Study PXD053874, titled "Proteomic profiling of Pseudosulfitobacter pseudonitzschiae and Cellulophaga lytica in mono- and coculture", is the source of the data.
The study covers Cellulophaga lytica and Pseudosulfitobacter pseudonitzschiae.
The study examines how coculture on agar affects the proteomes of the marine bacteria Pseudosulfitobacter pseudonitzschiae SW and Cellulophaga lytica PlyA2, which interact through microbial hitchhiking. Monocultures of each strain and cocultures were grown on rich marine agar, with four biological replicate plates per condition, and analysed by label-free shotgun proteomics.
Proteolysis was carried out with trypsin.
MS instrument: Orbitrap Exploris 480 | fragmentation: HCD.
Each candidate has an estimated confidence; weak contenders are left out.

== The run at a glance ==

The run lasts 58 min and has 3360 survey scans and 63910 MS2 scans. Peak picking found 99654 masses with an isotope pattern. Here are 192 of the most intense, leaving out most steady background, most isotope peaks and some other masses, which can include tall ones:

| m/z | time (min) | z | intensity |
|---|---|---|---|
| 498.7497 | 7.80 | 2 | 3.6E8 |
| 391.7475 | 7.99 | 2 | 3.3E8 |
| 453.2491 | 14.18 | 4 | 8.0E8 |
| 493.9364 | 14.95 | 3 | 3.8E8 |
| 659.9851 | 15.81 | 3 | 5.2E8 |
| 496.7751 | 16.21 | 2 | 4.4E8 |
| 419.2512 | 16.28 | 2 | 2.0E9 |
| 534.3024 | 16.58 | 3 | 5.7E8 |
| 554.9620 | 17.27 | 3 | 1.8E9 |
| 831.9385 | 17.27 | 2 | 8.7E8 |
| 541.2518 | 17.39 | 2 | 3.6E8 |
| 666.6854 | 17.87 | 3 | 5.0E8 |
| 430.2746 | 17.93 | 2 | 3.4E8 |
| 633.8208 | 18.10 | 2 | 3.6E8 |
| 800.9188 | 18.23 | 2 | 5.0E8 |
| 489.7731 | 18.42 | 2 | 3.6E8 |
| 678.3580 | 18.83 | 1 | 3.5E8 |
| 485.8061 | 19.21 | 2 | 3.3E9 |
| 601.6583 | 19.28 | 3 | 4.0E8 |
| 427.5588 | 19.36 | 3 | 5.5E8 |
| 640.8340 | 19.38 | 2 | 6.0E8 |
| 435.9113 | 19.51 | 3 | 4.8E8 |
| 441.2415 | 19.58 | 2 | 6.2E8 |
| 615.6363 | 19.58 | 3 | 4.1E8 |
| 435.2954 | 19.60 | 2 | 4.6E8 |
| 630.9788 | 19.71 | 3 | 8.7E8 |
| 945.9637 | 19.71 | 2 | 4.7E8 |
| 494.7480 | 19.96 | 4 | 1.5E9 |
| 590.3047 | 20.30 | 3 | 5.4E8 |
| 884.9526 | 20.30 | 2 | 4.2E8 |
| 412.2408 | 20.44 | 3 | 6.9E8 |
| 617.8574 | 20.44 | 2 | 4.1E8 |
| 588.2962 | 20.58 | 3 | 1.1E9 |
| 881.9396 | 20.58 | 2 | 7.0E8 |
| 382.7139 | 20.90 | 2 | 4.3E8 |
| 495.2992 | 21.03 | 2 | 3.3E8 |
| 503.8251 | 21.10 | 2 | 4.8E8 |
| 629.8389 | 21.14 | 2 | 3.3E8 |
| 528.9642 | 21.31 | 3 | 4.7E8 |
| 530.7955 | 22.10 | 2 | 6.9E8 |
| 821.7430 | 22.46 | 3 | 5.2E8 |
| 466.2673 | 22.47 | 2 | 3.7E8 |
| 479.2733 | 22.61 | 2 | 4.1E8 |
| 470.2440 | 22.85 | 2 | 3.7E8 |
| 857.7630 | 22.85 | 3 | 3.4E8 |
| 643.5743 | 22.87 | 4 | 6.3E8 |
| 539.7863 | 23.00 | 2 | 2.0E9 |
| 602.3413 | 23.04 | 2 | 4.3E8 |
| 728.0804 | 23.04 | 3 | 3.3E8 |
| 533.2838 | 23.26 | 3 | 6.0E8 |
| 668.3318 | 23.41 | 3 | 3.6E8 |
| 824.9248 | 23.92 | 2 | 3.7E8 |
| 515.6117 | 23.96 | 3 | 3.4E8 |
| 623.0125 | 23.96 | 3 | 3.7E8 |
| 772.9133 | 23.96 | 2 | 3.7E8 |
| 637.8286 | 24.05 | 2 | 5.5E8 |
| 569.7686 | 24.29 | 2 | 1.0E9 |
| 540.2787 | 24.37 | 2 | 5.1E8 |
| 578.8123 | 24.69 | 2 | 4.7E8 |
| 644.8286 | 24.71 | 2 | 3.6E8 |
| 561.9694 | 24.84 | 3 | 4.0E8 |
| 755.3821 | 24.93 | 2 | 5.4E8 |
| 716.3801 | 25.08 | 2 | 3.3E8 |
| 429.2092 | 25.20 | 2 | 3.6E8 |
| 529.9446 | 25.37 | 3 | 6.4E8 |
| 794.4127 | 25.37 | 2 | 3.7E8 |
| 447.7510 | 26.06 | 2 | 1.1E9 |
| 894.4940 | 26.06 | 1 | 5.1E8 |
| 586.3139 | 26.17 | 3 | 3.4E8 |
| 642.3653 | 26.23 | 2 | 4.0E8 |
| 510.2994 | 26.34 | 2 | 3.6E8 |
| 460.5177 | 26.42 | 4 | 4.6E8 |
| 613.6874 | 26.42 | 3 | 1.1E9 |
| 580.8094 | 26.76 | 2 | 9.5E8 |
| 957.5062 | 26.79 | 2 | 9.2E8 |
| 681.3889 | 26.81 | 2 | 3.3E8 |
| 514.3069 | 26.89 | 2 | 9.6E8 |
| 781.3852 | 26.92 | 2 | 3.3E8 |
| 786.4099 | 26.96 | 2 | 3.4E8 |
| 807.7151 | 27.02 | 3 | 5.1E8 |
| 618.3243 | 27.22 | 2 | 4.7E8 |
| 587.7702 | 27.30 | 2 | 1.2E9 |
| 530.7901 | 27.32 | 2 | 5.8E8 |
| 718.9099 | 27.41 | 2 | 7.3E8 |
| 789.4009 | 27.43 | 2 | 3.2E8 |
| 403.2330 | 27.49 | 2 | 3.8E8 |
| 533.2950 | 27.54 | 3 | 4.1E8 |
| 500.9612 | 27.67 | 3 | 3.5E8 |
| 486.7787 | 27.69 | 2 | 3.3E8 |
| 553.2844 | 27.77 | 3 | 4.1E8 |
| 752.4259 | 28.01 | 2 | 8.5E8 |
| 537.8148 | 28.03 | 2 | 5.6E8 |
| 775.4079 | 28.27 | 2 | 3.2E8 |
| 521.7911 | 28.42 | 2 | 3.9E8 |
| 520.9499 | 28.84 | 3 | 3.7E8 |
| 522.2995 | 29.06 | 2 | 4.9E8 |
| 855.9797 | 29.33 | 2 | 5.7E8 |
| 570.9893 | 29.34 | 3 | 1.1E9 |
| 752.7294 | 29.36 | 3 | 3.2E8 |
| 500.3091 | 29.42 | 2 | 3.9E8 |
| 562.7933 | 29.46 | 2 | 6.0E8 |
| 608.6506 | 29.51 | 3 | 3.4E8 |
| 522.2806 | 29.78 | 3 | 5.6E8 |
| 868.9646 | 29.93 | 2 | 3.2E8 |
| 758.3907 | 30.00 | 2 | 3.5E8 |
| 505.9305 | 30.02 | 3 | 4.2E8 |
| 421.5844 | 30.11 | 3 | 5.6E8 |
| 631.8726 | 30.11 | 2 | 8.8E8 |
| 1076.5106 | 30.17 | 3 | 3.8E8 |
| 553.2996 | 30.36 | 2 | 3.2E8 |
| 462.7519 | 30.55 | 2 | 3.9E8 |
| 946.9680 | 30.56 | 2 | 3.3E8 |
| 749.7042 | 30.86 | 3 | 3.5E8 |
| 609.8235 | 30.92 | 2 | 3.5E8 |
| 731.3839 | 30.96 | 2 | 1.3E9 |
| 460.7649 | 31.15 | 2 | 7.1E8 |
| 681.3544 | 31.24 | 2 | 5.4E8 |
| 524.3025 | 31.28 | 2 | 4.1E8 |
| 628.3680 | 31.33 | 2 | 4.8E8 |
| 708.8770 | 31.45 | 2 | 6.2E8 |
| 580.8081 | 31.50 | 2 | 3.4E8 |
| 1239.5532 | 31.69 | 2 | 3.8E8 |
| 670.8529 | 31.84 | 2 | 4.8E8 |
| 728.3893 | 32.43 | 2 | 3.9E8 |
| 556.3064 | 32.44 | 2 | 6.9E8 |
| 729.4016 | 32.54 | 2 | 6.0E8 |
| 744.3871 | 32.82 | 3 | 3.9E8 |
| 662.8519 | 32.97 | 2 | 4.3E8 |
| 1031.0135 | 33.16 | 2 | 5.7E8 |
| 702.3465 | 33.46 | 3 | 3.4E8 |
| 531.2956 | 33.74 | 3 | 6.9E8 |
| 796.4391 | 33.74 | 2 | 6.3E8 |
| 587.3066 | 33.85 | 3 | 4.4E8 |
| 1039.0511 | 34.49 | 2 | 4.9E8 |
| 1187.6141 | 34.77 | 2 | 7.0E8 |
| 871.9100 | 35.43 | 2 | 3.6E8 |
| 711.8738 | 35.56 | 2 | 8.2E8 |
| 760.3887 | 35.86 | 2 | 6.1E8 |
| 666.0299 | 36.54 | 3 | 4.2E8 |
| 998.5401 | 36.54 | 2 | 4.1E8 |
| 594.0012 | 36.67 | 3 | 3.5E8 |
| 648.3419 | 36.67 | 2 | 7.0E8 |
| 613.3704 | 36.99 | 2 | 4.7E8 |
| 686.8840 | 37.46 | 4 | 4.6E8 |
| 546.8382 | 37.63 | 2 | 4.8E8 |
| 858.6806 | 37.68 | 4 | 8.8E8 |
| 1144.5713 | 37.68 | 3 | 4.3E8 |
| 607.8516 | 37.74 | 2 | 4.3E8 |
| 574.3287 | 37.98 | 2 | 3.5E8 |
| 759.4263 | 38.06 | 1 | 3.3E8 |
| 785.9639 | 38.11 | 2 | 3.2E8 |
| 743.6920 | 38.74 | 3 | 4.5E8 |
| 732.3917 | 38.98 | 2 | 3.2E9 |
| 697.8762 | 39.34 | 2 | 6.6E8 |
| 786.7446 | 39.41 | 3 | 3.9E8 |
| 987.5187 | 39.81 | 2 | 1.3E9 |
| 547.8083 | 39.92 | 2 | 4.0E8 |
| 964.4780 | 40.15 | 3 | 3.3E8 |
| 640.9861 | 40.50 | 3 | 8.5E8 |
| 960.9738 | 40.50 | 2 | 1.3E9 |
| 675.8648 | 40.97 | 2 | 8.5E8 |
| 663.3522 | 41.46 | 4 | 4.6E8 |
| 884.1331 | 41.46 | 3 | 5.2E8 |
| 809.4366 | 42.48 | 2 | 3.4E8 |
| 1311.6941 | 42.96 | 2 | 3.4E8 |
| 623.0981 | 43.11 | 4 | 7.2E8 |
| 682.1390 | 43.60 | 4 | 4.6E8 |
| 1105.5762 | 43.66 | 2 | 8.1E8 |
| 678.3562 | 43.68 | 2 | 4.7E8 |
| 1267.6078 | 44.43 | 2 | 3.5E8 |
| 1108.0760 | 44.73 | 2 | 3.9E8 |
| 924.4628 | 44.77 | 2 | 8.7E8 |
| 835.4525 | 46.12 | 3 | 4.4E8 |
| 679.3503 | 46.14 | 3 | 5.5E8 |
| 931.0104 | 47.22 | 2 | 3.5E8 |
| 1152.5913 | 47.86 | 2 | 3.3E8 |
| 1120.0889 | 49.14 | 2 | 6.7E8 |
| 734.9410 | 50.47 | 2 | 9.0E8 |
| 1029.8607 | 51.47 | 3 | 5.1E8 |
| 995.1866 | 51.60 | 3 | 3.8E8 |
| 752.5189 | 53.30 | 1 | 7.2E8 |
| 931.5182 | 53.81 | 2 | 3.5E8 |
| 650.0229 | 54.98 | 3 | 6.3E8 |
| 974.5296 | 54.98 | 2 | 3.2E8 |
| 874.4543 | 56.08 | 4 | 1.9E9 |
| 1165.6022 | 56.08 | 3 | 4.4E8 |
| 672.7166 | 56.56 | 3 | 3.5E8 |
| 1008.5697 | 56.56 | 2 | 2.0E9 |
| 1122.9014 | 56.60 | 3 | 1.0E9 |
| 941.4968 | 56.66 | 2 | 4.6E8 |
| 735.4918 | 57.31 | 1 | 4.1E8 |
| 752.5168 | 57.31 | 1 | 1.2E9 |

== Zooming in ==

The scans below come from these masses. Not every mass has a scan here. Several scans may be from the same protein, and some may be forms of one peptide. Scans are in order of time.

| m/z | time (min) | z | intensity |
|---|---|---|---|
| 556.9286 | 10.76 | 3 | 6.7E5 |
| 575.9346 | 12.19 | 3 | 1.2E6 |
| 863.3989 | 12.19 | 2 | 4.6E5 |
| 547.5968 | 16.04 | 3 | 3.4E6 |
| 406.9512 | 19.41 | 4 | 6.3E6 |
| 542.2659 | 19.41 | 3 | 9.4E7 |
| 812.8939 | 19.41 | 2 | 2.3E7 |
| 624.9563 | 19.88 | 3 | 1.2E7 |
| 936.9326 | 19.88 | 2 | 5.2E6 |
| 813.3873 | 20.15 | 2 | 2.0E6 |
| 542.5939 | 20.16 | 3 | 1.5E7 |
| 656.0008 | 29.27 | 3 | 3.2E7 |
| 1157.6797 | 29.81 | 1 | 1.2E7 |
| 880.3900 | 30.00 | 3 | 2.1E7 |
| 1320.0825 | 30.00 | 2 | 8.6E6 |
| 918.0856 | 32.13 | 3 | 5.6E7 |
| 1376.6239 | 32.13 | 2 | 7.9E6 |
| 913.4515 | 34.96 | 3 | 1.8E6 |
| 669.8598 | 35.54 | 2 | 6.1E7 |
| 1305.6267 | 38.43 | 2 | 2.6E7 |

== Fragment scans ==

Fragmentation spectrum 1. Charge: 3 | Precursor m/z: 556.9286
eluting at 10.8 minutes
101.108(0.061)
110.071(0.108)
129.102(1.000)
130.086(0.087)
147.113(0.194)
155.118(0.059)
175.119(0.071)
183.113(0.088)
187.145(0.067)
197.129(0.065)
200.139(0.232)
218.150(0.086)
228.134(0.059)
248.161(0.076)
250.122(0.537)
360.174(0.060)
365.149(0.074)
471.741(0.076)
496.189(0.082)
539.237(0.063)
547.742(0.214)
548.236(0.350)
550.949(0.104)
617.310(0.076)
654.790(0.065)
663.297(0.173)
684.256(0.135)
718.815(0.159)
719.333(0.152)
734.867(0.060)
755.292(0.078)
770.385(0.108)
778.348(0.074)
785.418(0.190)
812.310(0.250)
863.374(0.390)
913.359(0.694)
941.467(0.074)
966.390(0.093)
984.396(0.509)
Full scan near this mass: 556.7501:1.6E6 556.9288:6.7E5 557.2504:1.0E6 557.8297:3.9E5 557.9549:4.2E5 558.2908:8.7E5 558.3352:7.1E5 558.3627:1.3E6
Explained peaks:
- 147.113: y_1+
- 248.161: y_2+
- 719.333: y_7+
- 360.174: y_7++
- 663.297: y_13++
- 778.348: y_15++
- 129.102: y_1-H2O+
- 130.086: y_1-NH3+
- 548.236: y_5-NH3+
- 654.790: y_13-NH3++
- 718.815: y_14-H2O++
- 197.129: b_2-H2O+
- 187.145: a_2+
- 101.108: imm. K
- 110.071: imm. H
Peptide call: LTEPNHGSNPGGMETK (90%)
From: Glutaryl-CoA dehydrogenase (Celly_1694, F0RAW2)

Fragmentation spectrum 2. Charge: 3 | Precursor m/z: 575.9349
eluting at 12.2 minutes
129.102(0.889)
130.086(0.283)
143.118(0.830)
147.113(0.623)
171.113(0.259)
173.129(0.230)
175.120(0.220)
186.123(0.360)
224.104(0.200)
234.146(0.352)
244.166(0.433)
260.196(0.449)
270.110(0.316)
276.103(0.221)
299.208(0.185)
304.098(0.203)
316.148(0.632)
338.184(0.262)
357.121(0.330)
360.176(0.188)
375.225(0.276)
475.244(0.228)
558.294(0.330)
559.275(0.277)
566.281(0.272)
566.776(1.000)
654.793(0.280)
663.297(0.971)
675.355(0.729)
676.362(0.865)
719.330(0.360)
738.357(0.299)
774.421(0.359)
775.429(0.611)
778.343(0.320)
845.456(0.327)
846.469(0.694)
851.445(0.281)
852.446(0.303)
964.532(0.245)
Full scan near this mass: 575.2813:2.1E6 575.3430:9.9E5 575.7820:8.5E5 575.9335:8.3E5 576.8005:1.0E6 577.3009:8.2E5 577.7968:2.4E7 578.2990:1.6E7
Relative to scan 1, this peptide measures about 57.02 Da heavier. The peaks in common include that scan's y_1+, y_7+, y_7++, y_13++ and y_15++.
Explained peaks:
- 147.113: y_1+
- 719.330: y_7+
- 360.176: y_7++
- 663.297: y_13++
- 778.343: y_15++
- 171.113: b_2+
- 129.102: y_1-H2O+
- 130.086: y_1-NH3+
- 654.793: y_13-NH3++
- 143.118: a_2+
- 244.166: a_3+
Peptide call: GLTEPNHGSNPGGMETK (85%)
From: Glutaryl-CoA dehydrogenase (Celly_1694, F0RAW2)

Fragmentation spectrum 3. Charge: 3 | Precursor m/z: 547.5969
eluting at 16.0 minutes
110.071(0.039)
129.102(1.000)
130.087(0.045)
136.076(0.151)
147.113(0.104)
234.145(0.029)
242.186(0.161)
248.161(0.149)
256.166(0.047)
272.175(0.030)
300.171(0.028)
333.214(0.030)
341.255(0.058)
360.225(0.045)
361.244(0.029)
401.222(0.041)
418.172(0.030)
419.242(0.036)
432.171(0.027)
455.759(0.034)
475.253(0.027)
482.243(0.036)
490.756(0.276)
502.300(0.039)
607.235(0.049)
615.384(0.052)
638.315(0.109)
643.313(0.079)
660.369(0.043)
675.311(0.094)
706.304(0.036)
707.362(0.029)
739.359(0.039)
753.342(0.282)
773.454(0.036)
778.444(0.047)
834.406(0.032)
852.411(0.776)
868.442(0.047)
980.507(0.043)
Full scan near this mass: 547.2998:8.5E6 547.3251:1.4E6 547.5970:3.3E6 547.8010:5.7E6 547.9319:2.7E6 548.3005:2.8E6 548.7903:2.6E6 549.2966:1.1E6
Explained peaks:
- 147.113: y_1+
- 502.300: y_5+
- 615.384: y_6+
- 778.444: y_7+
- 675.311: y_12++
- 739.359: y_13++
- 432.171: b_7++
- 129.102: y_1-H2O+
- 130.087: y_1-NH3+
- 643.313: y_12-CH4SO++
- 707.362: y_13-CH4SO++
- 110.071: imm. H
- 136.076: imm. Y
Peptide call: YKDM(+15.99)GDHYLLNGAK (90%)
From: Glutaryl-CoA dehydrogenase (Celly_1694, F0RAW2)
Likely co-fragmented peptide: LKVDYDNVK/2 at m/z 547.30, with b_2+ 242.186, b_3+ 341.255, y_3+ 360.225, y_4+ 475.253, y_5+ 638.315, y_6+ 753.342, y_7+ 852.411, y_8+ 980.507

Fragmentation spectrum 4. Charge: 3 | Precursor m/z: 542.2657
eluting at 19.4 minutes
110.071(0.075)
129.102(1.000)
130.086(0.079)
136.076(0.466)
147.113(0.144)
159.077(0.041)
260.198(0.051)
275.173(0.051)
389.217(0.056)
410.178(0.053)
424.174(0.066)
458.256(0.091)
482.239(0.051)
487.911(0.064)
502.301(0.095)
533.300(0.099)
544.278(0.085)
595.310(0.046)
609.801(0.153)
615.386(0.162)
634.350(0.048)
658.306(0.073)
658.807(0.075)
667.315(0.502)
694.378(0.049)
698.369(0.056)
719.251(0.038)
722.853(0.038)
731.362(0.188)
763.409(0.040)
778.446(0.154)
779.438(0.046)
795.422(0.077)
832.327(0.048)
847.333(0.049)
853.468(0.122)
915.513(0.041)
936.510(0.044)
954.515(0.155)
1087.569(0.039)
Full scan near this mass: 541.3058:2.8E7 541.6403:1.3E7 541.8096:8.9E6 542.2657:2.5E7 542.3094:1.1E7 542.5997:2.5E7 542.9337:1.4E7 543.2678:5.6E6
Relative to scan 3, the neutral mass is about 15.99 Da lighter. Shared peaks include scan 3's y_1+, y_5+, y_6+ and y_7+. Moved by the same mass, divided by the ion's charge: scan 3's b_7++ to 424.174, y_12++ to 667.315, y_13++ to 731.362.
Explained peaks:
- 147.113: y_1+
- 275.173: y_3+
- 389.217: y_4+
- 502.301: y_5+
- 615.386: y_6+
- 778.446: y_7+
- 915.513: y_8+
- 458.256: y_8++
- 1087.569: y_10+
- 544.278: y_10++
- 609.801: y_11++
- 667.315: y_12++
- 731.362: y_13++
- 487.911: y_13+++
- 847.333: b_7+
- 424.174: b_7++
- 129.102: y_1-H2O+
- 130.086: y_1-NH3+
- 658.306: y_12-H2O++
- 658.807: y_12-NH3++
- 722.853: y_13-NH3++
- 110.071: imm. H
- 136.076: imm. Y
Peptide call: YKDMGDHYLLNGAK (99%)
From: Glutaryl-CoA dehydrogenase (Celly_1694, F0RAW2)
Likely co-fragmented peptide: KTYTLSELK/2 at m/z 541.81, with y_2+ 260.198, b_6+ 694.378, y_7+ 853.468, b_8+ 936.510, y_8+ 954.515

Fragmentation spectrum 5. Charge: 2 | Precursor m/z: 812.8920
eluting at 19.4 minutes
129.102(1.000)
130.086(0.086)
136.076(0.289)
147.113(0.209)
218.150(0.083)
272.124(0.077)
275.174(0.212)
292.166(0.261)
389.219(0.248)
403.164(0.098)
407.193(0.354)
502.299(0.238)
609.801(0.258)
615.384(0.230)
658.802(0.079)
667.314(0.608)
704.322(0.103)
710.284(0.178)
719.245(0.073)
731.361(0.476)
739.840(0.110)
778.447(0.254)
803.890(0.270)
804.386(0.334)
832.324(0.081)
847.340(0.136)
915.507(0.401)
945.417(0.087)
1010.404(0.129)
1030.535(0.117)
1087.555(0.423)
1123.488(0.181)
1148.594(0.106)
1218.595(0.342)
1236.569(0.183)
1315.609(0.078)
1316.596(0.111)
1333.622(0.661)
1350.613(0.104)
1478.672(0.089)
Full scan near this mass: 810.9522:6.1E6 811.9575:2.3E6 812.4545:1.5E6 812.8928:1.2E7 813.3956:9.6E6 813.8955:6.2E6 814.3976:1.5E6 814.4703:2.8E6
The same neutral mass as scan 4, at another charge and at about the same time. Shared peaks include scan 4's y_5+, y_6+, y_7+, y_8+, y_10+, y_11++, y_12++ and y_13++.
Explained peaks:
- 147.113: y_1+
- 218.150: y_2+
- 275.174: y_3+
- 389.219: y_4+
- 502.299: y_5+
- 615.384: y_6+
- 778.447: y_7+
- 915.507: y_8+
- 1030.535: y_9+
- 1087.555: y_10+
- 1218.595: y_11+
- 609.801: y_11++
- 1333.622: y_12+
- 667.314: y_12++
- 731.361: y_13++
- 292.166: b_2+
- 407.193: b_3+
- 710.284: b_6+
- 847.340: b_7+
- 1010.404: b_8+
- 1123.488: b_9+
- 1236.569: b_10+
- 1350.613: b_11+
- 704.322: b_12++
- 1478.672: b_13+
- 739.840: b_13++
- 129.102: y_1-H2O+
- 130.086: y_1-NH3+
- 1315.609: y_12-H2O+
- 1316.596: y_12-NH3+
- 658.802: y_12-NH3++
- 803.890: precursor-H2O++
- 804.386: precursor-NH3++
- 136.076: imm. Y
Peptide call: YKDMGDHYLLNGAK (99%)
From: Glutaryl-CoA dehydrogenase (Celly_1694, F0RAW2)

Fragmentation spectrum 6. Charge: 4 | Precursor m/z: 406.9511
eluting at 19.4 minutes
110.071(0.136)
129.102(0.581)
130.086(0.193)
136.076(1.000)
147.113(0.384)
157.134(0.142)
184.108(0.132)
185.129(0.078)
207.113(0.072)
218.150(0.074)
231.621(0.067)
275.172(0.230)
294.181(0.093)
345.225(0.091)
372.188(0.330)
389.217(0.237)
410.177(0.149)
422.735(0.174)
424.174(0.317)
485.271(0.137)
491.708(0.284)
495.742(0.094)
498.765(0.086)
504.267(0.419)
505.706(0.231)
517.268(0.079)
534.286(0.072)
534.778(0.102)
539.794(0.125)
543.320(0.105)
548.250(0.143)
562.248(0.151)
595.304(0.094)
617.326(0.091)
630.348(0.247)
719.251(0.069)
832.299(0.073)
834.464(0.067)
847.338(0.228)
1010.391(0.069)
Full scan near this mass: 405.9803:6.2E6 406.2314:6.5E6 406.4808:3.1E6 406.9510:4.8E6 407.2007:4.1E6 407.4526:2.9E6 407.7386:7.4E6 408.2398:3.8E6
Same neutral mass as scan 4, in a different charge state and at about the same time. Shared peaks include scan 4's b_7+, b_7++, y_1+, y_3+ and y_4+.
Explained peaks:
- 147.113: y_1+
- 218.150: y_2+
- 275.172: y_3+
- 389.217: y_4+
- 847.338: b_7+
- 424.174: b_7++
- 505.706: b_8++
- 562.248: b_9++
- 129.102: y_1-H2O+
- 130.086: y_1-NH3+
- 372.188: y_4-NH3+
- 485.271: y_5-NH3+
- 110.071: imm. H
- 136.076: imm. Y
Peptide call: YKDMGDHYLLNGAK (99%)
From: Glutaryl-CoA dehydrogenase (Celly_1694, F0RAW2)

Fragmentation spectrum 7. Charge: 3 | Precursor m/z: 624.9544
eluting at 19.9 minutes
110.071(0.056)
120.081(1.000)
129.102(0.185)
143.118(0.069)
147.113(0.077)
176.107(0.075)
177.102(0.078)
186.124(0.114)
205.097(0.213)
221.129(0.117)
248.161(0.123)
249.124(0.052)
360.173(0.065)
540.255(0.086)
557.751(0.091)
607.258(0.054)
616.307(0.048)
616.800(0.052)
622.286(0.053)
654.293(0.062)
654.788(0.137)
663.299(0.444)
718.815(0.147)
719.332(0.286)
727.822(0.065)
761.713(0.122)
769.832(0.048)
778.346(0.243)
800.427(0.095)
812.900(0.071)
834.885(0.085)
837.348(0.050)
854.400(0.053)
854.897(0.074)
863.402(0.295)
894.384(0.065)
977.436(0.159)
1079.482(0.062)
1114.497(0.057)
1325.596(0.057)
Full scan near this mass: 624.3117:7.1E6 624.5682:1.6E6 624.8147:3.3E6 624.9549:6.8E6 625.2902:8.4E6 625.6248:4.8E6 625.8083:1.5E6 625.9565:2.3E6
Compared with scan 2, this peptide measures about 147.06 Da heavier. Shared peaks include that scan's y_1+, y_7++, y_13++ and y_15++.
Explained peaks:
- 147.113: y_1+
- 248.161: y_2+
- 622.286: y_6+
- 360.173: y_7++
- 977.436: y_10+
- 1114.497: y_11+
- 557.751: y_11++
- 1325.596: y_13+
- 663.299: y_13++
- 727.822: y_14++
- 778.346: y_15++
- 834.885: y_16++
- 863.402: y_17++
- 205.097: b_2+
- 129.102: y_1-H2O+
- 654.293: y_13-H2O++
- 654.788: y_13-NH3++
- 718.815: y_14-H2O++
- 769.832: y_15-NH3++
- 854.400: y_17-H2O++
- 177.102: a_2+
- 607.258: internal PNHGSN
- 110.071: imm. H
- 120.081: imm. F
- 854.897: y_17-H2O++ isotope
Peptide call: FGLTEPNHGSNPGGMETK (90%)
From: Glutaryl-CoA dehydrogenase (Celly_1694, F0RAW2)

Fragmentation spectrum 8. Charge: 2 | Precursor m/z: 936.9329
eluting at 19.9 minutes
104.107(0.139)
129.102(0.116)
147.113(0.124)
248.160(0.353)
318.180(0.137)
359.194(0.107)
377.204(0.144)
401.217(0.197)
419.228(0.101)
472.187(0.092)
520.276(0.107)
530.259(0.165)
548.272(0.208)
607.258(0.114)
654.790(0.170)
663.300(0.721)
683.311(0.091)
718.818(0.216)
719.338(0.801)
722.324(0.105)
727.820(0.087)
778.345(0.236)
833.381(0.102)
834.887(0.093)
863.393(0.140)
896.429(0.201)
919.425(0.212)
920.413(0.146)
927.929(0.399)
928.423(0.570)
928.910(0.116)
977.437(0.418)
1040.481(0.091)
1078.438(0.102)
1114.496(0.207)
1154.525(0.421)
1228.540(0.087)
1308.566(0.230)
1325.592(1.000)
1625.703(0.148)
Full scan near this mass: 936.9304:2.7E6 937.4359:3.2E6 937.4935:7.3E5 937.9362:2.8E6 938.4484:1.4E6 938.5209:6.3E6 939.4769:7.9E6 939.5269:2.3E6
The same neutral mass as scan 7, in a different charge state and at about the same time. Recurring here: scan 7's y_10+, y_11+, y_13+, y_13++, y_14++, y_15++, y_16++ and y_17++.
Explained peaks:
- 147.113: y_1+
- 248.160: y_2+
- 377.204: y_3+
- 719.338: y_7+
- 833.381: y_8+
- 920.413: y_9+
- 977.437: y_10+
- 1114.496: y_11+
- 1228.540: y_12+
- 1325.592: y_13+
- 663.300: y_13++
- 727.820: y_14++
- 778.345: y_15++
- 834.887: y_16++
- 863.393: y_17++
- 318.180: b_3+
- 419.228: b_4+
- 548.272: b_5+
- 896.429: b_8+
- 1040.481: b_10+
- 1154.525: b_11+
- 683.311: b_14++
- 1625.703: b_16+
- 129.102: y_1-H2O+
- 359.194: y_3-H2O+
- 1308.566: y_13-NH3+
- 718.818: y_14-H2O++
- 401.217: b_4-H2O+
- 530.259: b_5-H2O+
- 520.276: a_5+
- 927.929: precursor-H2O++
- 928.423: precursor-NH3++
- 472.187: internal PGGME
- 607.258: internal PNHGSN
Peptide call: FGLTEPNHGSNPGGMETK (99%)
From: Glutaryl-CoA dehydrogenase (Celly_1694, F0RAW2)

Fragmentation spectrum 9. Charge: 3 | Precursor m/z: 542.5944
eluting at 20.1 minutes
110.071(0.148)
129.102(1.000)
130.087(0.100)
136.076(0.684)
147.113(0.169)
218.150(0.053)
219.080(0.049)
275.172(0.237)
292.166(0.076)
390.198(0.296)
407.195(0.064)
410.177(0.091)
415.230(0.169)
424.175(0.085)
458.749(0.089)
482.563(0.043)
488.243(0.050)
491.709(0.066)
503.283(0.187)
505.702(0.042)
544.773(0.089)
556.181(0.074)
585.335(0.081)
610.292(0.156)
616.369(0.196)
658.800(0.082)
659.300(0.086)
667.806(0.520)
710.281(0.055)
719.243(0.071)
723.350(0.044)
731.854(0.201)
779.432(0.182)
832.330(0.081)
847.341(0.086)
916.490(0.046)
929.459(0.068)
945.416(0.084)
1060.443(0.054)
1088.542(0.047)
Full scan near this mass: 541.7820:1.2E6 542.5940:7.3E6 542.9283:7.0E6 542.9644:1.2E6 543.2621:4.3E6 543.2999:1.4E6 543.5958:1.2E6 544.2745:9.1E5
Against scan 6, the neutral mass is about 0.99 Da heavier. Shared peaks include that scan's b_7+, b_7++, b_8++, y_1+, y_2+ and y_3+. Shifted by that mass: scan 6's y_4+ to 390.198.
Explained peaks:
- 147.113: y_1+
- 218.150: y_2+
- 275.172: y_3+
- 390.198: y_4+
- 503.283: y_5+
- 616.369: y_6+
- 779.432: y_7+
- 916.490: y_8+
- 458.749: y_8++
- 1088.542: y_10+
- 544.773: y_10++
- 610.292: y_11++
- 667.806: y_12++
- 731.854: y_13++
- 292.166: b_2+
- 407.195: b_3+
- 710.281: b_6+
- 847.341: b_7+
- 424.175: b_7++
- 505.702: b_8++
- 129.102: y_1-H2O+
- 130.087: y_1-NH3+
- 658.800: y_12-H2O++
- 110.071: imm. H
- 136.076: imm. Y
- 659.300: y_12-H2O++ isotope
Peptide call: YKDMGDHYLLN(+0.98)GAK (99%)
From: Glutaryl-CoA dehydrogenase (Celly_1694, F0RAW2)

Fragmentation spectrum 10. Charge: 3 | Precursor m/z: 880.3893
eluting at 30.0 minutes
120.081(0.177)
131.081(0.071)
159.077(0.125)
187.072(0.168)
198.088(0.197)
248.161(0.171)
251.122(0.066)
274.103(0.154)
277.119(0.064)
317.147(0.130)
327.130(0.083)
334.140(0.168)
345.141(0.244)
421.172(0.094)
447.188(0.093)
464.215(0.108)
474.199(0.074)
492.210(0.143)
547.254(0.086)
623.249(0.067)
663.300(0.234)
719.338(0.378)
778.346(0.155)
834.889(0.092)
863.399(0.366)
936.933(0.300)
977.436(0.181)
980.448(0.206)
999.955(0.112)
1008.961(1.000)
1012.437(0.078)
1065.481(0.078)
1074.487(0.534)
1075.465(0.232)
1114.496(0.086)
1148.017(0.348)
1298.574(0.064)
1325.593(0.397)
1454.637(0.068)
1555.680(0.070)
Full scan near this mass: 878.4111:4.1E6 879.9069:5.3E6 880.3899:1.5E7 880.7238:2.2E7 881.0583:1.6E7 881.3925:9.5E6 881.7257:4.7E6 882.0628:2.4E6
Compared with scan 8, the neutral mass is about 766.29 Da heavier. The peaks in common include that scan's y_7+, y_10+, y_11+, y_13+, y_13++, y_15++, y_16++ and y_17++.
Explained peaks:
- 248.161: y_2+
- 719.338: y_7+
- 977.436: y_10+
- 1114.496: y_11+
- 1325.593: y_13+
- 663.300: y_13++
- 1454.637: y_14+
- 1555.680: y_15+
- 778.346: y_15++
- 834.889: y_16++
- 863.399: y_17++
- 936.933: y_18++
- 980.448: y_19++
- 1008.961: y_20++
- 1074.487: y_21++
- 1148.017: y_22++
- 159.077: b_2+
- 345.141: b_4+
- 492.210: b_5+
- 623.249: b_6+
- 547.254: y_5-H2O+
- 999.955: y_20-H2O++
- 1065.481: y_21-H2O++
- 198.088: b_3-H2O+
- 327.130: b_4-H2O+
- 474.199: b_5-H2O+
- 131.081: a_2+
- 317.147: a_4+
- 464.215: a_5+
- 187.072: internal GE
- 274.103: internal SGE
- 277.119: internal EF
- 334.140: internal GEF
- 421.172: internal SGEF
- 120.081: imm. F
Peptide call: ASGEFMGSFGLTEPNHGSNPGGMETK (99%)
From: Glutaryl-CoA dehydrogenase (Celly_1694, F0RAW2)

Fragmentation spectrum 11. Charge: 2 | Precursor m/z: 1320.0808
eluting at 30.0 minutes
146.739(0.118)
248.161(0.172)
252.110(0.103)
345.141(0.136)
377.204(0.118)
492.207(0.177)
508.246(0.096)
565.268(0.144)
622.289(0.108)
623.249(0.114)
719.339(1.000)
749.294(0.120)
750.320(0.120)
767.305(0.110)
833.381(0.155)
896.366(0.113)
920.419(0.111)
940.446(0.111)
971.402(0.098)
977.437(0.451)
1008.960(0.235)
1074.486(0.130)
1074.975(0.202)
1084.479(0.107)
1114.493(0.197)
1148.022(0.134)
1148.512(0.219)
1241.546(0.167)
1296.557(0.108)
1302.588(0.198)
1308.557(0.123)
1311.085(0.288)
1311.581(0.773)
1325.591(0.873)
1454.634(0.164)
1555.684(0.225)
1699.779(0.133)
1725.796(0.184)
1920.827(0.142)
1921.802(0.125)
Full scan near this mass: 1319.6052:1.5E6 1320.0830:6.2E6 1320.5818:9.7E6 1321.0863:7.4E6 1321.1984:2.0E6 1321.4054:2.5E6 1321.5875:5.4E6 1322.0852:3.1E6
The same neutral mass as scan 10, at another charge and at about the same time. The peaks in common include that scan's y_10+, y_11+, y_13+, y_14+, y_15+, y_20++, y_21++ and y_22++.
Explained peaks:
- 248.161: y_2+
- 377.204: y_3+
- 508.246: y_4+
- 565.268: y_5+
- 622.289: y_6+
- 719.339: y_7+
- 833.381: y_8+
- 920.419: y_9+
- 977.437: y_10+
- 1114.493: y_11+
- 1325.591: y_13+
- 1454.634: y_14+
- 1555.684: y_15+
- 1725.796: y_17+
- 1008.960: y_20++
- 1074.486: y_21++
- 1148.022: y_22++
- 345.141: b_4+
- 492.207: b_5+
- 623.249: b_6+
- 767.305: b_8+
- 971.402: b_10+
- 1084.479: b_11+
- 1920.827: b_19+
- 1308.557: y_13-NH3+
- 749.294: b_8-H2O+
- 896.366: b_9-H2O+
- 1296.557: b_13-H2O+
- 1311.085: precursor-H2O++
- 1311.581: precursor-NH3++
- 252.110: internal NH
Peptide call: ASGEFMGSFGLTEPNHGSNPGGMETK (99%)
From: Glutaryl-CoA dehydrogenase (Celly_1694, F0RAW2)

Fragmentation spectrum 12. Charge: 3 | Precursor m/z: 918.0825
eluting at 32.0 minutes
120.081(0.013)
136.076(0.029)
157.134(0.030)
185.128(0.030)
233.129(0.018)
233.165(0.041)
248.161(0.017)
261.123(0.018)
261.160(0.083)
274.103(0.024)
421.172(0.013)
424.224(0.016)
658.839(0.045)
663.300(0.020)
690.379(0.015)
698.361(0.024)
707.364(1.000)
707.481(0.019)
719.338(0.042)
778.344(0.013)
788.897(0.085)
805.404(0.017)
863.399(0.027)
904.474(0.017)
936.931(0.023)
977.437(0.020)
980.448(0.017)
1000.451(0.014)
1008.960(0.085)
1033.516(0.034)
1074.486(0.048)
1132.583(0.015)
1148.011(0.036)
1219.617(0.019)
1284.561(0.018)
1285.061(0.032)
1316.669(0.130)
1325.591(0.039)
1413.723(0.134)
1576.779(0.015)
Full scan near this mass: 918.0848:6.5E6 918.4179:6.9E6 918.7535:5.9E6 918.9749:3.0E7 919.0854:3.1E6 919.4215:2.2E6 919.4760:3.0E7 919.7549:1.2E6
Relative to scan 11, this peptide measures about 113.08 Da heavier. Recurring here: scan 11's y_2+, y_7+, y_10+, y_13+, y_20++, y_21++ and y_22++.
Explained peaks:
- 248.161: y_2+
- 719.338: y_7+
- 977.437: y_10+
- 1325.591: y_13+
- 663.300: y_13++
- 778.344: y_15++
- 863.399: y_17++
- 936.931: y_18++
- 980.448: y_19++
- 1008.960: y_20++
- 1074.486: y_21++
- 1148.011: y_22++
- 1284.561: y_25++
- 185.128: b_2+
- 1000.451: y_20-NH3++
- 157.134: a_2+
- 274.103: internal SGE
- 421.172: internal SGEF
- 120.081: imm. F
- 1285.061: y_25++ isotope
Peptide call: LASGEFMGSFGLTEPNHGSNPGGMETK (90%)
From: Glutaryl-CoA dehydrogenase (Celly_1694, F0RAW2)
Likely co-fragmented peptide: IFYPPSVEVDVATNGTK/2 at m/z 918.97, with b_2+ 261.160, b_3+ 424.224, y_7+ 690.379, y_8+ 805.404, y_9+ 904.474, y_10+ 1033.516, y_11+ 1132.583, y_12+ 1219.617, y_13+ 1316.669, y_14+ 1413.723, y_15+ 1576.779

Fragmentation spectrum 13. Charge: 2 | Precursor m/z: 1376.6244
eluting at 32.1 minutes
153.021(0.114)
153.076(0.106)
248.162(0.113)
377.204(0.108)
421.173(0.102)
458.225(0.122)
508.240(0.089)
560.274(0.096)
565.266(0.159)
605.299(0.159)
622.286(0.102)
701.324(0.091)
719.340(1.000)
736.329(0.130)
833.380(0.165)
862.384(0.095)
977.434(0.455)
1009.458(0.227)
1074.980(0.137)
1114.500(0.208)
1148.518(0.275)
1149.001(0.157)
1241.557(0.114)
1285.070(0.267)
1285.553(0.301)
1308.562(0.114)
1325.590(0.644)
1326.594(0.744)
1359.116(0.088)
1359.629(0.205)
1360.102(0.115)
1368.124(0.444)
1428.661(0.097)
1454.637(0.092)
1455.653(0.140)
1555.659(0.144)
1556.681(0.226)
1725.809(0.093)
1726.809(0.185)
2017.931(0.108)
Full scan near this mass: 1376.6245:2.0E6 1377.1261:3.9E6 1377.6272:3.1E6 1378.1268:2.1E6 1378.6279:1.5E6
Same neutral mass as scan 12, in a different charge state and at about the same time. Shared peaks include scan 12's y_2+, y_7+, y_10+ and y_13+.
Explained peaks:
- 248.162: y_2+
- 377.204: y_3+
- 508.240: y_4+
- 565.266: y_5+
- 622.286: y_6+
- 719.340: y_7+
- 833.380: y_8+
- 977.434: y_10+
- 1114.500: y_11+
- 1325.590: y_13+
- 1454.637: y_14+
- 1555.659: y_15+
- 1725.809: y_17+
- 458.225: b_5+
- 605.299: b_6+
- 736.329: b_7+
- 701.324: y_7-H2O+
- 1308.562: y_13-NH3+
- 862.384: b_9-H2O+
- 1009.458: b_10-H2O+
- 1368.124: precursor-NH3++
- 421.173: internal SGEF
- 1326.594: y_13+ isotope
- 1455.653: y_14+ isotope
- 1726.809: y_17+ isotope
Peptide call: LASGEFMGSFGLTEPNHGSNPGGMETK (99%)
From: Glutaryl-CoA dehydrogenase (Celly_1694, F0RAW2)

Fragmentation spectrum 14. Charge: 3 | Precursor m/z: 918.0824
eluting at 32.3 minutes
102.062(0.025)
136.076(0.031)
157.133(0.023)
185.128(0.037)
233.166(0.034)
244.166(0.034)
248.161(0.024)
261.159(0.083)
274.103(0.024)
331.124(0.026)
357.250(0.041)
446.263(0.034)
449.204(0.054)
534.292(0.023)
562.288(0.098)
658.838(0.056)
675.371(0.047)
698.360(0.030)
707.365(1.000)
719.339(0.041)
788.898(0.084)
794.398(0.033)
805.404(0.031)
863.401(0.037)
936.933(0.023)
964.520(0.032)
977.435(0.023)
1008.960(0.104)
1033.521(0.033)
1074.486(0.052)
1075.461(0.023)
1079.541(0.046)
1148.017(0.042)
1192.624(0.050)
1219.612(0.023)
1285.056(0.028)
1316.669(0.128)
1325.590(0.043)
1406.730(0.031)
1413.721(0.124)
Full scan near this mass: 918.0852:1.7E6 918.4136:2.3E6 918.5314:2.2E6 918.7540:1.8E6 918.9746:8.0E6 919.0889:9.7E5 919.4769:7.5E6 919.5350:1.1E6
The same precursor as scan 12 and at about the same time. Shared peaks include that scan's y_7+, y_10+, y_13+, y_17++, y_18++, y_20++, y_21++ and y_22++.
Explained peaks:
- 248.161: y_2+
- 719.339: y_7+
- 977.435: y_10+
- 1325.590: y_13+
- 863.401: y_17++
- 936.933: y_18++
- 1008.960: y_20++
- 1074.486: y_21++
- 1148.017: y_22++
- 185.128: b_2+
- 157.133: a_2+
- 244.166: a_3+
Peptide call: LASGEFMGSFGLTEPNHGSNPGGMETK (90%)
From: Glutaryl-CoA dehydrogenase (Celly_1694, F0RAW2)
Likely co-fragmented peptide: IFYPPSVEVDVATNGTK/2 at m/z 918.97, with b_2+ 261.159, y_8+ 805.404, y_10+ 1033.521, y_12+ 1219.612, y_13+ 1316.669, y_14+ 1413.721

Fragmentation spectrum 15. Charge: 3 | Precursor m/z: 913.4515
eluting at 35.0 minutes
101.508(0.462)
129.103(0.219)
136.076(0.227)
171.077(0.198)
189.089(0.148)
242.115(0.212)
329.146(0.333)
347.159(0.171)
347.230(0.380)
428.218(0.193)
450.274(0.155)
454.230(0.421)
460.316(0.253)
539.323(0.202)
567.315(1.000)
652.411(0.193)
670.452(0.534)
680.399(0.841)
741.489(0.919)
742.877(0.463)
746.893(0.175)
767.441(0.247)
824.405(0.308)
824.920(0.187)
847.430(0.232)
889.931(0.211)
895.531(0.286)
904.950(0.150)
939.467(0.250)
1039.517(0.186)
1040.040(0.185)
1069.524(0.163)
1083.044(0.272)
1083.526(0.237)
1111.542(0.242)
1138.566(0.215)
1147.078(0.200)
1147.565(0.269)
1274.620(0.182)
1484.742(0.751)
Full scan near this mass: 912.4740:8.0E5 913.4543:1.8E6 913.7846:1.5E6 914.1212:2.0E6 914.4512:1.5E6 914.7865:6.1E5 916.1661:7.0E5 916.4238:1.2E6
Explained peaks:
- 847.430: y_7+
- 1111.542: y_9+
- 1274.620: y_10+
- 1484.742: y_12+
- 742.877: y_12++
- 824.405: y_13++
- 889.931: y_14++
- 939.467: y_15++
- 1039.517: y_17++
- 1083.044: y_18++
- 1147.078: y_19++
- 189.089: b_2+
- 347.159: b_4+
- 129.103: y_1-H2O+
- 1138.566: y_19-NH3++
- 171.077: b_2-H2O+
- 242.115: b_3-H2O+
- 329.146: b_4-H2O+
- 428.218: b_5-H2O+
- 136.076: imm. Y
Peptide call: STASVQSSLVMYPIYTYGTEEQRK (99%)
From: Glutaryl-CoA dehydrogenase (Celly_1694, F0RAW2)

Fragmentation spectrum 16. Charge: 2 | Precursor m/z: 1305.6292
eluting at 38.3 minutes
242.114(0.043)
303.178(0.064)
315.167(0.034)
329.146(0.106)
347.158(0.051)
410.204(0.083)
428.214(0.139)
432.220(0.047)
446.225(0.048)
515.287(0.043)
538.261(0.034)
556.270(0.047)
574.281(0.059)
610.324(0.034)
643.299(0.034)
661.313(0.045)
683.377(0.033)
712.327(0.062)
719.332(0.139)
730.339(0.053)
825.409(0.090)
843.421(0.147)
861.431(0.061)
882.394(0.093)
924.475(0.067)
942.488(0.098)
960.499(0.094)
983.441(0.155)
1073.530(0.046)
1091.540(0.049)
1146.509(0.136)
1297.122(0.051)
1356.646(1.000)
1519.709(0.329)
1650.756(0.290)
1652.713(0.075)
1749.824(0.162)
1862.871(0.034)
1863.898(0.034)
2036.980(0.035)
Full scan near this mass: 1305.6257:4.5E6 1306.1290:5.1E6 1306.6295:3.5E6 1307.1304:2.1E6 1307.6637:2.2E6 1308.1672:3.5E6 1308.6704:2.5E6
Compared with scan 15, this peptide measures about 128.09 Da lighter. Recurring here: scan 15's b_4+. Shifted by that mass: that scan's y_7+ to 719.332 (y_6+ here), y_9+ to 983.441 (y_8+ here), y_10+ to 1146.509 (y_9+ here), y_12+ to 1356.646 (y_11+ here).
Explained peaks:
- 303.178: y_2+
- 432.220: y_3+
- 719.332: y_6+
- 882.394: y_7+
- 983.441: y_8+
- 1146.509: y_9+
- 1356.646: y_11+
- 1519.709: y_12+
- 1650.756: y_13+
- 1749.824: y_14+
- 2036.980: y_17+
- 347.158: b_4+
- 446.225: b_5+
- 574.281: b_6+
- 661.313: b_7+
- 861.431: b_9+
- 960.499: b_10+
- 1091.540: b_11+
- 242.114: b_3-H2O+
- 329.146: b_4-H2O+
- 428.214: b_5-H2O+
- 556.270: b_6-H2O+
- 643.299: b_7-H2O+
- 730.339: b_8-H2O+
- 843.421: b_9-H2O+
- 942.488: b_10-H2O+
- 1073.530: b_11-H2O+
- 1297.122: precursor-NH3++
- 315.167: internal SVQ
Peptide call: STASVQSSLVMYPIYTYGTEEQR (99%)
From: Glutaryl-CoA dehydrogenase (Celly_1694, F0RAW2)

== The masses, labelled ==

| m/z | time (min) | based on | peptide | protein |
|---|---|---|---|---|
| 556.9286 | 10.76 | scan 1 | LTEPNHGSNPGGMETK | Glutaryl-CoA dehydrogenase (F0RAW2) |
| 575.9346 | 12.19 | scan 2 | GLTEPNHGSNPGGMETK | Glutaryl-CoA dehydrogenase (F0RAW2) |
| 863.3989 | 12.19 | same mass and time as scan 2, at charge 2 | GLTEPNHGSNPGGMETK | Glutaryl-CoA dehydrogenase (F0RAW2) |
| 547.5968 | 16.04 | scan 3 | YKDM(+15.99)GDHYLLNGAK | Glutaryl-CoA dehydrogenase (F0RAW2) |
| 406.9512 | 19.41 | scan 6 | YKDMGDHYLLNGAK | Glutaryl-CoA dehydrogenase (F0RAW2) |
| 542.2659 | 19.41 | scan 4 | YKDMGDHYLLNGAK | Glutaryl-CoA dehydrogenase (F0RAW2) |
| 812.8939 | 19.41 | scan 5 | YKDMGDHYLLNGAK | Glutaryl-CoA dehydrogenase (F0RAW2) |
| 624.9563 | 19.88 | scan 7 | FGLTEPNHGSNPGGMETK | Glutaryl-CoA dehydrogenase (F0RAW2) |
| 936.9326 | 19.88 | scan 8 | FGLTEPNHGSNPGGMETK | Glutaryl-CoA dehydrogenase (F0RAW2) |
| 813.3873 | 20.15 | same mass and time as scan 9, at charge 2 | YKDMGDHYLLN(+0.98)GAK | Glutaryl-CoA dehydrogenase (F0RAW2) |
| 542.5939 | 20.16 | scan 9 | YKDMGDHYLLN(+0.98)GAK | Glutaryl-CoA dehydrogenase (F0RAW2) |
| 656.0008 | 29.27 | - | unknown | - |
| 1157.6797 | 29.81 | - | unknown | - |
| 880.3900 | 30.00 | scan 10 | ASGEFMGSFGLTEPNHGSNPGGMETK | Glutaryl-CoA dehydrogenase (F0RAW2) |
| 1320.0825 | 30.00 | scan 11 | ASGEFMGSFGLTEPNHGSNPGGMETK | Glutaryl-CoA dehydrogenase (F0RAW2) |
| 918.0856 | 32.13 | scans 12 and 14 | LASGEFMGSFGLTEPNHGSNPGGMETK | Glutaryl-CoA dehydrogenase (F0RAW2) |
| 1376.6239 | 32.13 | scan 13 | LASGEFMGSFGLTEPNHGSNPGGMETK | Glutaryl-CoA dehydrogenase (F0RAW2) |
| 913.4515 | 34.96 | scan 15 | STASVQSSLVMYPIYTYGTEEQRK | Glutaryl-CoA dehydrogenase (F0RAW2) |
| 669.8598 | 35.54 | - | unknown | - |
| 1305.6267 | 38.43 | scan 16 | STASVQSSLVMYPIYTYGTEEQR | Glutaryl-CoA dehydrogenase (F0RAW2) |

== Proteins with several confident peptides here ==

- Scans 1, 2, 3, 4, 5, 6, 7, 8, 9, 10, 11, 12, 13, 14, 15 and 16: 8 peptides of Glutaryl-CoA dehydrogenase (Celly_1694, F0RAW2). These scans cover residues 98-121 and 127-167 of its 392 residues.